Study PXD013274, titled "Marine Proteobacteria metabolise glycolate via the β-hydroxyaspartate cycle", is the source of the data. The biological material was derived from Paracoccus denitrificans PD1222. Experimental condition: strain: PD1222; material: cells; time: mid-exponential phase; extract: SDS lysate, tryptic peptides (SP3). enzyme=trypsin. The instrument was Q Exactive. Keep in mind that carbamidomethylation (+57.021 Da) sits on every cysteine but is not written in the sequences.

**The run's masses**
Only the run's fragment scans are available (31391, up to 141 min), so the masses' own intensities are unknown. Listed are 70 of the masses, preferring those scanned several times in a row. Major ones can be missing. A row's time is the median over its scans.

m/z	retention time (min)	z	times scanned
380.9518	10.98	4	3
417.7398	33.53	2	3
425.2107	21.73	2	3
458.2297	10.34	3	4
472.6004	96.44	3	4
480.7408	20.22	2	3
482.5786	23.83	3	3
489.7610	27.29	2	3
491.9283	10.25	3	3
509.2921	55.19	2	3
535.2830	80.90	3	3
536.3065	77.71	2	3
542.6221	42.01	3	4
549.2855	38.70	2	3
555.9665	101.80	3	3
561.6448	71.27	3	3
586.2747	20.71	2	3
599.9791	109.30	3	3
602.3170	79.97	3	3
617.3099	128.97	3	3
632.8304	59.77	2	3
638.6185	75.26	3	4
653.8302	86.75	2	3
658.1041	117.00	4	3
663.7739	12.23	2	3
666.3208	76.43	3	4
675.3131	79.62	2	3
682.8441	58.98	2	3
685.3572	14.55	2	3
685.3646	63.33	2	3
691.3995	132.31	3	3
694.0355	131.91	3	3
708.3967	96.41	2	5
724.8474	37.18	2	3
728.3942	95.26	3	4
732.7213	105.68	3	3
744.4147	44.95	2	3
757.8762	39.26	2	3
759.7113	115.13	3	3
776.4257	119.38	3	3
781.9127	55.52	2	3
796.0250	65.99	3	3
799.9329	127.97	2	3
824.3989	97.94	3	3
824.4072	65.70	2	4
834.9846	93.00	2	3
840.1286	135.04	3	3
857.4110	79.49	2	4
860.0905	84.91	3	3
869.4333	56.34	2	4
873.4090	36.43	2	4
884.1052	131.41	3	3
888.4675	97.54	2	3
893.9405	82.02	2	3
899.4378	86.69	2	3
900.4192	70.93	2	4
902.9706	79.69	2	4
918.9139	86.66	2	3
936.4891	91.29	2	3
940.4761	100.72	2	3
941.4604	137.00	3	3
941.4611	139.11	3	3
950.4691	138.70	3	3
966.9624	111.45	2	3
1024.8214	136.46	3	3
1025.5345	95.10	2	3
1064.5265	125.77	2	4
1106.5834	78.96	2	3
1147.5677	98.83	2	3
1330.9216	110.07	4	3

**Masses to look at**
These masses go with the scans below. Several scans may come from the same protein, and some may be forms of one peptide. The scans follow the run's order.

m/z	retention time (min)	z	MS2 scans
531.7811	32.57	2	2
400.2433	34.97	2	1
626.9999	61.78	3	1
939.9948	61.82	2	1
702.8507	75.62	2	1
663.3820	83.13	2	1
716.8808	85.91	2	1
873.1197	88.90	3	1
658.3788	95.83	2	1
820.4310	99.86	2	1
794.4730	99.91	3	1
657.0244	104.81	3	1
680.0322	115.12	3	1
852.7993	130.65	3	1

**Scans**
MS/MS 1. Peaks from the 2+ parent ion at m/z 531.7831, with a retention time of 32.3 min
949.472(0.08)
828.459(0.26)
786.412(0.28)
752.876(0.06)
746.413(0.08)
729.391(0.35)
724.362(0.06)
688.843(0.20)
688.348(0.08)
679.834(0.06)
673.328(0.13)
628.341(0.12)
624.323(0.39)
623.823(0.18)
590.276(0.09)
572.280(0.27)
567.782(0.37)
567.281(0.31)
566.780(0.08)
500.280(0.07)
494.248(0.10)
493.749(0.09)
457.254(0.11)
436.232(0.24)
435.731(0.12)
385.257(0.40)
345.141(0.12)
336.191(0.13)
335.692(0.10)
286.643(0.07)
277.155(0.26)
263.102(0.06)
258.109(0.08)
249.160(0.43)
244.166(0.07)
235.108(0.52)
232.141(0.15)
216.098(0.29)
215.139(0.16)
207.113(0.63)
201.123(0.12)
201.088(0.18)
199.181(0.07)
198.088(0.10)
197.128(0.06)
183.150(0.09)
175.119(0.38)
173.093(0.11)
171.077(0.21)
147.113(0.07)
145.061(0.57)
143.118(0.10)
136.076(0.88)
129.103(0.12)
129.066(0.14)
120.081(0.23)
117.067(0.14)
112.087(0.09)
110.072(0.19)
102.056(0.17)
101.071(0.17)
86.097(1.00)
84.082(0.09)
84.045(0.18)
Matches:
#1 AYVTQDPIR | 95%
From: ATP phosphoribosyltransferase regulatory subunit (Pden_1924, A1B3C4)
Assignments:
84.045 Imm-Q-NH3
86.097 Imm-L/I
101.071 Imm-Q
112.087 Imm-R-NH3
136.076 Imm-Y
175.119 y1
207.113 a2
235.108 b2
345.141 TQD internal
385.257 y3
500.280 y4
628.341 y5
729.391 y6
828.459 y7

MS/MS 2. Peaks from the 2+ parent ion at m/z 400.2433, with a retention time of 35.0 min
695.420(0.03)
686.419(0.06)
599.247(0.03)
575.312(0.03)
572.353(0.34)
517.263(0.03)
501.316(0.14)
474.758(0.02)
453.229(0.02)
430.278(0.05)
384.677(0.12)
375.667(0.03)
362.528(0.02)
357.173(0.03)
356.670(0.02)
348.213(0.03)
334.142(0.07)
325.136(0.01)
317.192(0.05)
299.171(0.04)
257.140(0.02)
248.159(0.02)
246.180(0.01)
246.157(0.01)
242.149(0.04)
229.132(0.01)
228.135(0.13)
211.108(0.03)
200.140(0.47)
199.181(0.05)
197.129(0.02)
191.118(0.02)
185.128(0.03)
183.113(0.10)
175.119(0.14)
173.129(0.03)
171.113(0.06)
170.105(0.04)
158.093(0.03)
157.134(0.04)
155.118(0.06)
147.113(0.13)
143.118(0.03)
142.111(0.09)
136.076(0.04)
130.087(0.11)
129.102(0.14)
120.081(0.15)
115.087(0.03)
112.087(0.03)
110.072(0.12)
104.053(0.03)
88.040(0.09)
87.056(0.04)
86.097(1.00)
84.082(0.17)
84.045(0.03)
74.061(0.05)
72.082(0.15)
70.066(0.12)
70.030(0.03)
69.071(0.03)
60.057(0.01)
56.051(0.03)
Matches:
#1 NLAALAAR | 99%
From: ATP phosphoribosyltransferase regulatory subunit (Pden_1924, A1B3C4)
Assignments:
86.097 Imm-L/I
87.056 a1
112.087 Imm-R-NH3
157.134 LA-CO internal
158.093 y1-NH3
175.119 y1
185.128 LA internal
200.140 a2
211.108 b2-NH3
228.135 b2
229.132 y2-NH3
246.157 y2
299.171 b3
317.192 y3
430.278 y4
501.316 y5
572.353 y6

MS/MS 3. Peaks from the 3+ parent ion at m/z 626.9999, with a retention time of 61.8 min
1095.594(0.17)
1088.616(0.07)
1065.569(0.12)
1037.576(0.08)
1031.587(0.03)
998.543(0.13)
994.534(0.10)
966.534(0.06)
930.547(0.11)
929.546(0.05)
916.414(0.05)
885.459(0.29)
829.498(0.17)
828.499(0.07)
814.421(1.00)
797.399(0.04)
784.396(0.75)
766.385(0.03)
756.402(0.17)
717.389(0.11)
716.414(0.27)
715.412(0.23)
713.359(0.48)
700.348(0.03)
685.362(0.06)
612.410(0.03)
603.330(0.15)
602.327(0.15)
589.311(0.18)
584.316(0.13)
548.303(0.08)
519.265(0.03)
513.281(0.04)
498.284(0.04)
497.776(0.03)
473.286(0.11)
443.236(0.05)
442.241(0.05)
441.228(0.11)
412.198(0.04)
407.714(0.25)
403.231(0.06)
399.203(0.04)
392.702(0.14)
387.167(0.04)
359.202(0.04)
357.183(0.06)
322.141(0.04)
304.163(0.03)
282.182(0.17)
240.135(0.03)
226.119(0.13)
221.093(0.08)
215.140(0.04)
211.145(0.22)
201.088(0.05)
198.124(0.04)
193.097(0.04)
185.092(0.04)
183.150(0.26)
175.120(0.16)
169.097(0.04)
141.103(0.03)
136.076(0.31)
Matches:
#1 LRGDAAEAPLAPQWVER | 99%
From: ATP phosphoribosyltransferase regulatory subunit (Pden_1924, A1B3C4)
Assignments:
141.103 AP-CO internal
169.097 AP internal
175.120 y1
183.150 PL-CO internal
198.124 PQ-CO internal
201.088 AE internal
211.145 PL internal
226.119 PQ internal
282.182 APL internal
304.163 y2
357.183 b7^2
392.702 b8^2
399.203 y6-NH3^2
403.231 y3
407.714 y6^2
412.198 PQW internal
441.228 b9^2
442.241 b4
443.236 y7^2
497.776 b10^2
513.281 b5
548.303 y9^2
584.316 b6
589.311 y4
685.362 a7
700.348 y5-NH3
713.359 b7
756.402 a8
766.385 b8-H2O
784.396 b8
797.399 y6-NH3
814.421 y6
885.459 y7
966.534 a10
994.534 b10
998.543 y8
1037.576 a11
1065.569 b11
1095.594 y9

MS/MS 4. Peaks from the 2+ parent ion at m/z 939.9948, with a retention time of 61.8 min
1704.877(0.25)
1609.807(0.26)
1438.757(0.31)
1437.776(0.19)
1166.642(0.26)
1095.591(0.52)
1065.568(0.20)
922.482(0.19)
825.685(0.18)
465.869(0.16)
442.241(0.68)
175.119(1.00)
The same neutral mass as scan 3, in a different charge state and at about the same time. Recurring here: that scan's b4, b11, y1 and y9.
Matches:
#1 LRGDAAEAPLAPQWVER | 90%
From: ATP phosphoribosyltransferase regulatory subunit (Pden_1924, A1B3C4)
Assignments:
175.119 y1
442.241 b4
1065.568 b11
1095.591 y9
1166.642 y10
1437.776 y13
1609.807 y15
1704.877 b16

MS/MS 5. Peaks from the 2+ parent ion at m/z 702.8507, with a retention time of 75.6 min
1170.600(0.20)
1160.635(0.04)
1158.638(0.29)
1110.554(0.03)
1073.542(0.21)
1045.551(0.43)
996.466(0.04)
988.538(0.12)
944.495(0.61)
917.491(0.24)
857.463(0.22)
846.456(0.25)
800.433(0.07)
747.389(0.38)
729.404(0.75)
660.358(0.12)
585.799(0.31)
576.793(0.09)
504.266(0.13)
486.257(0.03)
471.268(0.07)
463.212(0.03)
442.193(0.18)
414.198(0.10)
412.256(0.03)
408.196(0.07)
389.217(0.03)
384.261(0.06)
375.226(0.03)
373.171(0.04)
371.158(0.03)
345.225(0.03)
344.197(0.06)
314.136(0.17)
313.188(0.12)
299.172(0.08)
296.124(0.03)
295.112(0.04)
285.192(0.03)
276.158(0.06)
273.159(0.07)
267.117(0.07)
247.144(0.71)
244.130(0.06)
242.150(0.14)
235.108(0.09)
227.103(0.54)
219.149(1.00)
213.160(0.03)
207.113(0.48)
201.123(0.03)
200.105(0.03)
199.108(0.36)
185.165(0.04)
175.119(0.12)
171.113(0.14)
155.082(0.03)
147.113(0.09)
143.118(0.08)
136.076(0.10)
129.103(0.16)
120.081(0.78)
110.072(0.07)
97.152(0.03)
Matches:
#1 SFPESGAPWTGLR | 99%
From: ATP phosphoribosyltransferase regulatory subunit (Pden_1924, A1B3C4)
Assignments:
120.081 Imm-F
175.119 y1
207.113 a2
235.108 b2
296.124 PES-H2O internal
314.136 PES internal
345.225 y3
371.158 PESG internal
442.193 PESGA internal
576.793 y11-H2O^2
585.799 y11^2
729.404 y6
857.463 y8
944.495 y9
1073.542 y10
1170.600 y11
Apparently also in the isolation window: FVLGAAVSGVEVEK (2+, m/z 702.89): y1 147.113, b2 247.144, y2 276.158, y3 375.226, y4 504.266, y6 660.358, y7 747.389, y8 846.456, y9 917.491, y10 988.538, y11 1045.551, y12 1158.638

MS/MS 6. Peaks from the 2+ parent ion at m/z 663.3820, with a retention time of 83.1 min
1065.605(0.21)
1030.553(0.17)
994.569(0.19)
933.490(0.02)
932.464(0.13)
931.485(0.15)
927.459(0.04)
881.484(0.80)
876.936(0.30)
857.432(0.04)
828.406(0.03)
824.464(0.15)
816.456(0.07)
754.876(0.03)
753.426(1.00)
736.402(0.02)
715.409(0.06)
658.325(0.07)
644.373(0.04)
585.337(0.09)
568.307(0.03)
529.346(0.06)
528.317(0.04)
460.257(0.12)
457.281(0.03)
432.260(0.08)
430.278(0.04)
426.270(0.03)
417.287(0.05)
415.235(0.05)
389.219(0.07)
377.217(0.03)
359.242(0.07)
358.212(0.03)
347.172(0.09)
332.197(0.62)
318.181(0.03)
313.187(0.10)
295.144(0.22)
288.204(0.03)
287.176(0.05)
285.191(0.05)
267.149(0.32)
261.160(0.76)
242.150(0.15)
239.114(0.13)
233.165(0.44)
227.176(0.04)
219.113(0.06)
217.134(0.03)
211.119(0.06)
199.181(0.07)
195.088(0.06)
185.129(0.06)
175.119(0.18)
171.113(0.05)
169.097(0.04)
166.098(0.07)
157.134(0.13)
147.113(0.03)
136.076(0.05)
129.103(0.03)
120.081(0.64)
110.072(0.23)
Matches:
#1 LFAIGAPAPEALR | 99%
From: ATP phosphoribosyltransferase regulatory subunit (Pden_1924, A1B3C4)
Assignments:
120.081 Imm-F
157.134 AI-CO internal
169.097 AP internal
171.113 IG internal
175.119 y1
185.129 AI internal
219.113 FA internal
233.165 a2
242.150 AIG internal
261.160 b2
288.204 y2
313.187 AIGA internal
332.197 b3
359.242 y3
377.217 y7^2
389.219 FAIG internal
568.307 y5-NH3
585.337 y5
736.402 y7-NH3
753.426 y7
824.464 y8
881.484 y9
994.569 y10
1065.605 y11

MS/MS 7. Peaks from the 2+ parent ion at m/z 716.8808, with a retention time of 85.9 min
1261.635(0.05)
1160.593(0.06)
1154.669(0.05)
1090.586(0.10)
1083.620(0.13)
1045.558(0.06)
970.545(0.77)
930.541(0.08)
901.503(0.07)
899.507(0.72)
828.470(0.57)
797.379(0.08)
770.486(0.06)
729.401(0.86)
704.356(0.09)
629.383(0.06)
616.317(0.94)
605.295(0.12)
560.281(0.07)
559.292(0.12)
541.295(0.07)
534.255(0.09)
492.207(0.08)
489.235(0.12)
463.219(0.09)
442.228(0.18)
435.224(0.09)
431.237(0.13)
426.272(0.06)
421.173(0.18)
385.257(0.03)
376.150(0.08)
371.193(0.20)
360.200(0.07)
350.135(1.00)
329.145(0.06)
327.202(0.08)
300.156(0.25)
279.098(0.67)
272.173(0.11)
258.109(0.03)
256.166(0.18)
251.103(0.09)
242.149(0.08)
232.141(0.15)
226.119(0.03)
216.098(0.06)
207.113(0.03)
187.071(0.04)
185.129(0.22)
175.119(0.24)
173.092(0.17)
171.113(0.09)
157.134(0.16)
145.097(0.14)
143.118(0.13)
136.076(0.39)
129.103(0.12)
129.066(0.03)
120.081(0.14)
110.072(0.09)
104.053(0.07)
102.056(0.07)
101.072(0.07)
Matches:
#1 YDALAAVLGQAQGR | 99%
From: ATP phosphoribosyltransferase regulatory subunit (Pden_1924, A1B3C4)
Assignments:
101.072 Imm-Q
136.076 Imm-Y
143.118 AV-CO internal
157.134 AL-CO internal
171.113 AV internal
175.119 y1
185.129 AL internal
187.071 DA internal
232.141 y2
242.149 AAV internal
251.103 a2
256.166 ALA internal
279.098 b2
300.156 DAL internal
327.202 ALAA internal
350.135 b3
360.200 y3
371.193 DALA internal
431.237 y4
435.224 a4
463.219 b4
534.255 b5
559.292 y5
605.295 b6
616.317 y6
704.356 b7
729.401 y7
828.470 y8
899.507 y9
970.545 y10
1083.620 y11
1154.669 y12

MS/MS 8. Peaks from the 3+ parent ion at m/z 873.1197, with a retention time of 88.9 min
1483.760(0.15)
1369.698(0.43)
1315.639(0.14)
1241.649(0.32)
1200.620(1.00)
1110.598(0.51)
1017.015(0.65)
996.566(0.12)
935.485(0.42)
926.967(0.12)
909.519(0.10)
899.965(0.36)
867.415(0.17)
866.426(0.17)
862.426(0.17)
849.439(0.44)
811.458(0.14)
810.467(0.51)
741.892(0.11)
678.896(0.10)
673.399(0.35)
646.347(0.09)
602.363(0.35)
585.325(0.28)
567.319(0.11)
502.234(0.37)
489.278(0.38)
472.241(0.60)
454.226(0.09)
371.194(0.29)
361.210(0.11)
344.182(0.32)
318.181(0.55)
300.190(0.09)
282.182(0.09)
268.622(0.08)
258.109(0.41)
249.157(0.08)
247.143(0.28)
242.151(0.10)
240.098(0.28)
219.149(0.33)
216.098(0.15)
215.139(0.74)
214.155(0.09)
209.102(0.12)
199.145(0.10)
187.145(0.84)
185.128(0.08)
Matches:
#1 TLEQIYATSQLQMNSVHAISGAVR | 99%
From: Transcriptional regulator, LysR family (Pden_4880, A1BBP6)
Assignments:
185.128 AI internal
187.145 a2
209.102 HA internal
214.155 QI-CO internal
215.139 b2
216.098 SQ internal
240.098 EQ-H2O internal
242.151 QI internal
258.109 EQ internal
344.182 b3
371.194 LEQ internal
454.226 b4-H2O
472.241 b4
489.278 y5
567.319 b5-H2O
585.325 b5
602.363 y6
673.399 y7
741.892 y14^2
810.467 y8
849.439 y16^2
899.965 y17^2
909.519 y9
926.967 y18-NH3^2
935.485 y18^2
996.566 y10
1017.015 y19^2
1110.598 y11
1241.649 y12
1369.698 y13

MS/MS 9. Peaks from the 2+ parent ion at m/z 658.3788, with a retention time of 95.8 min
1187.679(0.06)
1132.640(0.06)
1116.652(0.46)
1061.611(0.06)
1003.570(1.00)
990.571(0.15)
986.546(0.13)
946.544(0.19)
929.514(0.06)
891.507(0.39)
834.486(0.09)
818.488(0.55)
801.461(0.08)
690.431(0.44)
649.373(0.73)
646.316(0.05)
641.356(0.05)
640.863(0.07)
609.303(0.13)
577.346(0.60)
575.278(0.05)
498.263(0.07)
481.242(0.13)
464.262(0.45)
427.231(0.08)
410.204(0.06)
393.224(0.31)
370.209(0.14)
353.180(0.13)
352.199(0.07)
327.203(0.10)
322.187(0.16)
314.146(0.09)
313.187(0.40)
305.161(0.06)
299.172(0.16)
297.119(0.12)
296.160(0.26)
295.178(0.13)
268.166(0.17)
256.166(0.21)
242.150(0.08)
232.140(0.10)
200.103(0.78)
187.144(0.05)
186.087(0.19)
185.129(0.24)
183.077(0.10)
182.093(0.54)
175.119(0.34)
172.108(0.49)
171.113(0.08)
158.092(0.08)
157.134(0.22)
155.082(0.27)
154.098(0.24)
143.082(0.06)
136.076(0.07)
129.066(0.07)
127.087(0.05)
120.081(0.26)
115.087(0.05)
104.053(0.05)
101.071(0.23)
Matches:
#1 QAIGQQILAAFR | 99%
From: ATP phosphoribosyltransferase regulatory subunit (Pden_1924, A1B3C4)
Assignments:
101.071 a1
115.087 AA-CO internal
120.081 Imm-F
143.082 AA internal
157.134 AI-CO internal
158.092 y1-NH3
171.113 IG internal
172.108 a2
175.119 y1
182.093 b2-H2O
183.077 b2-NH3
185.129 AI internal
186.087 GQ internal
200.103 b2
242.150 QI internal
256.166 LAA internal
295.178 b3-H2O
296.160 b3-NH3
299.172 IGQ internal
305.161 y2-NH3
313.187 b3
314.146 GQQ internal
322.187 y2
352.199 b4-H2O
353.180 b4-NH3
370.209 b4
393.224 y3
427.231 IGQQ internal
464.262 y4
481.242 b5-NH3
498.263 b5
577.346 y5
609.303 b6-NH3
649.373 precursor-H2O^2
690.431 y6
801.461 y7-NH3
818.488 y7
834.486 b8-H2O
929.514 y8-NH3
946.544 y8
986.546 y9-NH3
1003.570 y9
1116.652 y10
1187.679 y11

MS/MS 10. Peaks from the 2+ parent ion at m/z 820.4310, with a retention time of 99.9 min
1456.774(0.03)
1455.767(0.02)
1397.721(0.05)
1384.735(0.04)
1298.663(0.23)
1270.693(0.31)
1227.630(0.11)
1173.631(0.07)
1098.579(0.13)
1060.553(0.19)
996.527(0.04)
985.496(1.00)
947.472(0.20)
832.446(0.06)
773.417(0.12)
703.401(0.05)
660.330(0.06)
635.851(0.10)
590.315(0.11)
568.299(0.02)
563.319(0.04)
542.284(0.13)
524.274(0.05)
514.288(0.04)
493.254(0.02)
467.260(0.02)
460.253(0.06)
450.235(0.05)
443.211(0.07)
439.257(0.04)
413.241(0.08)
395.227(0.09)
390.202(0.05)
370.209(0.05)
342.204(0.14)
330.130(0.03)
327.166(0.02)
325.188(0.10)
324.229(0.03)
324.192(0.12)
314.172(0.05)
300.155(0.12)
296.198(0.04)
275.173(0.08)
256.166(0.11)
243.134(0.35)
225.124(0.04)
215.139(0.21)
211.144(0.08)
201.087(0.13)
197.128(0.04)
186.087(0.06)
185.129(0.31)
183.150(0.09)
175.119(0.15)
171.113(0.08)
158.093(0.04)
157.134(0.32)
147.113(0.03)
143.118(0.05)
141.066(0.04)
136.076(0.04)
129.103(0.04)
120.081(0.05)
Matches:
#1 ELVAEIPDIAEAVDR | 99%
From: ATP phosphoribosyltransferase regulatory subunit (Pden_1924, A1B3C4)
Assignments:
143.118 VA-CO internal
157.134 IA-CO internal
158.093 y1-NH3
171.113 VA internal
175.119 y1
183.150 IP-CO internal
185.129 IA internal
201.087 AE internal
211.144 IP internal
215.139 a2
225.124 b2-H2O
243.134 b2
300.155 VAE internal
314.172 AEI internal
324.192 b3-H2O
342.204 b3
395.227 b4-H2O
413.241 b4
439.257 IPDI internal
460.253 y4
493.254 y9^2
514.288 a5
524.274 b5-H2O
542.284 b5
660.330 y6
773.417 y7
985.496 y9
1098.579 y10
1227.630 y11
1298.663 y12
1397.721 y13

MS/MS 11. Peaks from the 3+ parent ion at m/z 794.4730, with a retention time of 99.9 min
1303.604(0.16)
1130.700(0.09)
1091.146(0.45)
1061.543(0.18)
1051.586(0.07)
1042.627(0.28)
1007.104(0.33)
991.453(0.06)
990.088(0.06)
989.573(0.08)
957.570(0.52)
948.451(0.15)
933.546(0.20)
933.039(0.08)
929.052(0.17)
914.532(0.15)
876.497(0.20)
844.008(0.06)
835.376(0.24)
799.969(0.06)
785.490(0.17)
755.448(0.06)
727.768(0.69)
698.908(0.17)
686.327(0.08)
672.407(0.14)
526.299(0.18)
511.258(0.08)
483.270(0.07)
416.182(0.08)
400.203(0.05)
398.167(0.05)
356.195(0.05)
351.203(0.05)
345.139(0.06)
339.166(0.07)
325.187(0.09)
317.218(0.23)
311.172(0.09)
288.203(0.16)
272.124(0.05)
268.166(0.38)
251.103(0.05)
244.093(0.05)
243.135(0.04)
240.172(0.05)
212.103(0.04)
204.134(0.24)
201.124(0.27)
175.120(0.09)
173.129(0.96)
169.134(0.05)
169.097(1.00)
Matches:
#1 SIPAVGGIIRPGLVHELGGQILGK | 99%
From: ATP phosphoribosyltransferase regulatory subunit (Pden_1924, A1B3C4)
Assignments:
169.097 PA internal
173.129 a2
201.124 b2
204.134 y2
243.135 EL internal
268.166 PAV internal
317.218 y3
325.187 PAVG internal
351.203 b4-H2O
356.195 LGGQ internal
526.299 y10^2
672.407 y7
727.768 y22^3
785.490 y8
844.008 y16^2
914.532 y9
929.052 y18^2
957.570 y19^2
1007.104 y20^2
1042.627 y21^2
1051.586 y10
1091.146 y22^2

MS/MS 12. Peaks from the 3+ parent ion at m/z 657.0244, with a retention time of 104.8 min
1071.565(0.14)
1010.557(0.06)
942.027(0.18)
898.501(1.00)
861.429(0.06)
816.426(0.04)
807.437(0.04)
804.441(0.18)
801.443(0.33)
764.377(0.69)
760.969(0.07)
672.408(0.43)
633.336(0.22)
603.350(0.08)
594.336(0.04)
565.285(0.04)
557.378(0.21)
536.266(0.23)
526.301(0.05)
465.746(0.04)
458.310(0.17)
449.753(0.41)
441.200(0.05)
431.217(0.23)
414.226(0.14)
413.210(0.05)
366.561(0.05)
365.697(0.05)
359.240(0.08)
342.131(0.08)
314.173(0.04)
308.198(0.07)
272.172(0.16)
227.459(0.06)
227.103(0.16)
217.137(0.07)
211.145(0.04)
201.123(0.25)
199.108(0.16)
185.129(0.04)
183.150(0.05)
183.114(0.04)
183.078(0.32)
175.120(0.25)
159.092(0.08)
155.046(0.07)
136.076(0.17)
Matches:
#1 DLPGHLMPPLPEDVVAIR | 99%
From: Endonuclease/exonuclease/phosphatase domain-containing protein (Pden_2523, A1B516)
Assignments:
175.120 y1
183.150 LP-CO internal
185.129 AI internal
199.108 PE-CO internal
201.123 a2
211.145 LP internal
227.103 PE internal
308.198 PPL internal
314.173 DVV internal
342.131 PED internal
359.240 y3
431.217 b8^2
441.200 PEDV internal
449.753 y8^2
458.310 y4
536.266 PGHLM internal
557.378 y5
603.350 y11^2
633.336 b6
672.408 y6
764.377 b7
801.443 y7
861.429 b8
898.501 y8
1071.565 b10

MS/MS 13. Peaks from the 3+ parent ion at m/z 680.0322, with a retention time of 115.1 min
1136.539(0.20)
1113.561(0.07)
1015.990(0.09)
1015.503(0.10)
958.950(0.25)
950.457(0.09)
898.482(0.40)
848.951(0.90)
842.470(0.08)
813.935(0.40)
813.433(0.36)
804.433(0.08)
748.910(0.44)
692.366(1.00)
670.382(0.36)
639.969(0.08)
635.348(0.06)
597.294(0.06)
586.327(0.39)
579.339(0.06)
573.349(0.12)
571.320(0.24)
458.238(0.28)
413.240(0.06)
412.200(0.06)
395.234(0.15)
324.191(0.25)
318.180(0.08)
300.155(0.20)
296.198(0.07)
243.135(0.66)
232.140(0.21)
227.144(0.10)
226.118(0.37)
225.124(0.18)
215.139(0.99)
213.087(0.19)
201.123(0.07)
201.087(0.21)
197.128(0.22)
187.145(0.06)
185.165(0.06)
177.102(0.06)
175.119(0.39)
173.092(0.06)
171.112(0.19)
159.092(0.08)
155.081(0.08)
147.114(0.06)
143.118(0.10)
Against scan 10, the neutral mass is about 398.23 Da heavier. The peaks in common include scan 10's b2, b4 and y1. Shifted by that mass, divided by the ion's charge: that scan's y9^2 to 692.366 (y12^2 here).
Matches:
#1 ELVAEIPDIAEAVDRLER | 90%
From: ATP phosphoribosyltransferase regulatory subunit (Pden_1924, A1B3C4)
Assignments:
143.118 VA-CO internal
171.112 VA internal
173.092 AE-CO internal
175.119 y1
201.087 AE internal
213.087 PD internal
215.139 a2
225.124 b2-H2O
243.135 b2
300.155 VAE internal
324.191 b3-H2O
395.234 b4-H2O
413.240 b4
573.349 y4
586.327 y10^2
692.366 y12^2
748.910 y13^2
804.433 y14-H2O^2
813.433 y14^2
813.935 y14^2 isotope
848.951 y15^2
898.482 y16^2

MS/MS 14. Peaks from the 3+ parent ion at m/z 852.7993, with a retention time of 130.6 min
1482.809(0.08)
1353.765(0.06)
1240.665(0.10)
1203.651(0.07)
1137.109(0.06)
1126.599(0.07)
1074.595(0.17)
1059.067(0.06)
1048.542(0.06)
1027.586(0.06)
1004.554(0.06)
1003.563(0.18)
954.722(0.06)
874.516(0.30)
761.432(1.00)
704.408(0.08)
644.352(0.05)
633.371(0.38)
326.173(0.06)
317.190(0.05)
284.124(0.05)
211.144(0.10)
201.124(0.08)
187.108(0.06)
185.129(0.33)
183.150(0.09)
Matches:
#1 IAVSALSYHLANLEAEIGAPLFTR | 90%
From: Transcriptional regulator, LysR family (Pden_4880, A1BBP6)
Assignments:
183.150 PL-CO internal
185.129 b2
187.108 VS internal
201.124 LS internal
211.144 PL internal
317.190 y5^2
633.371 y5
704.408 y6
761.432 y7
874.516 y8
1003.563 y9
1059.067 b21-NH3^2
1074.595 y10
1137.109 y21^2
1203.651 y11
1240.665 b12
1353.765 b13
1482.809 b14

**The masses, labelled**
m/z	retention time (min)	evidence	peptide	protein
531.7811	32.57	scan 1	AYVTQDPIR	ATP phosphoribosyltransferase regulatory subunit (A1B3C4)
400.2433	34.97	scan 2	NLAALAAR	ATP phosphoribosyltransferase regulatory subunit (A1B3C4)
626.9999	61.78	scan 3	LRGDAAEAPLAPQWVER	ATP phosphoribosyltransferase regulatory subunit (A1B3C4)
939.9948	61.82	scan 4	LRGDAAEAPLAPQWVER	ATP phosphoribosyltransferase regulatory subunit (A1B3C4)
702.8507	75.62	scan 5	SFPESGAPWTGLR	ATP phosphoribosyltransferase regulatory subunit (A1B3C4)
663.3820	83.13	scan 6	LFAIGAPAPEALR	ATP phosphoribosyltransferase regulatory subunit (A1B3C4)
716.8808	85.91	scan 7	YDALAAVLGQAQGR	ATP phosphoribosyltransferase regulatory subunit (A1B3C4)
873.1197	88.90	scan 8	TLEQIYATSQLQMNSVHAISGAVR	Transcriptional regulator, LysR family (A1BBP6)
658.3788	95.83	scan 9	QAIGQQILAAFR	ATP phosphoribosyltransferase regulatory subunit (A1B3C4)
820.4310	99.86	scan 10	ELVAEIPDIAEAVDR	ATP phosphoribosyltransferase regulatory subunit (A1B3C4)
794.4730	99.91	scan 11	SIPAVGGIIRPGLVHELGGQILGK	ATP phosphoribosyltransferase regulatory subunit (A1B3C4)
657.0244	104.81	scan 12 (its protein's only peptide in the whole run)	DLPGHLMPPLPEDVVAIR	Endonuclease/exonuclease/phosphatase domain-containing protein (A1B516) (rests on one peptide)
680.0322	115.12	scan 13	ELVAEIPDIAEAVDRLER	ATP phosphoribosyltransferase regulatory subunit (A1B3C4)
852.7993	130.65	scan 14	IAVSALSYHLANLEAEIGAPLFTR	Transcriptional regulator, LysR family (A1BBP6)

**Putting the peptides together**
- Scans 1, 2, 3, 4, 5, 6, 7, 9, 10, 11 and 13: 10 peptides of ATP phosphoribosyltransferase regulatory subunit (Pden_1924, A1B3C4). These scans cover residues 7-18, 48-56, 191-203, 215-231, 235-247, 251-276 and 321-358 of its 360 residues.
- Scans 8 and 14: 2 peptides of Transcriptional regulator, LysR family (Pden_4880, A1BBP6). These scans cover residues 27-50 and 209-232 of its 310 residues.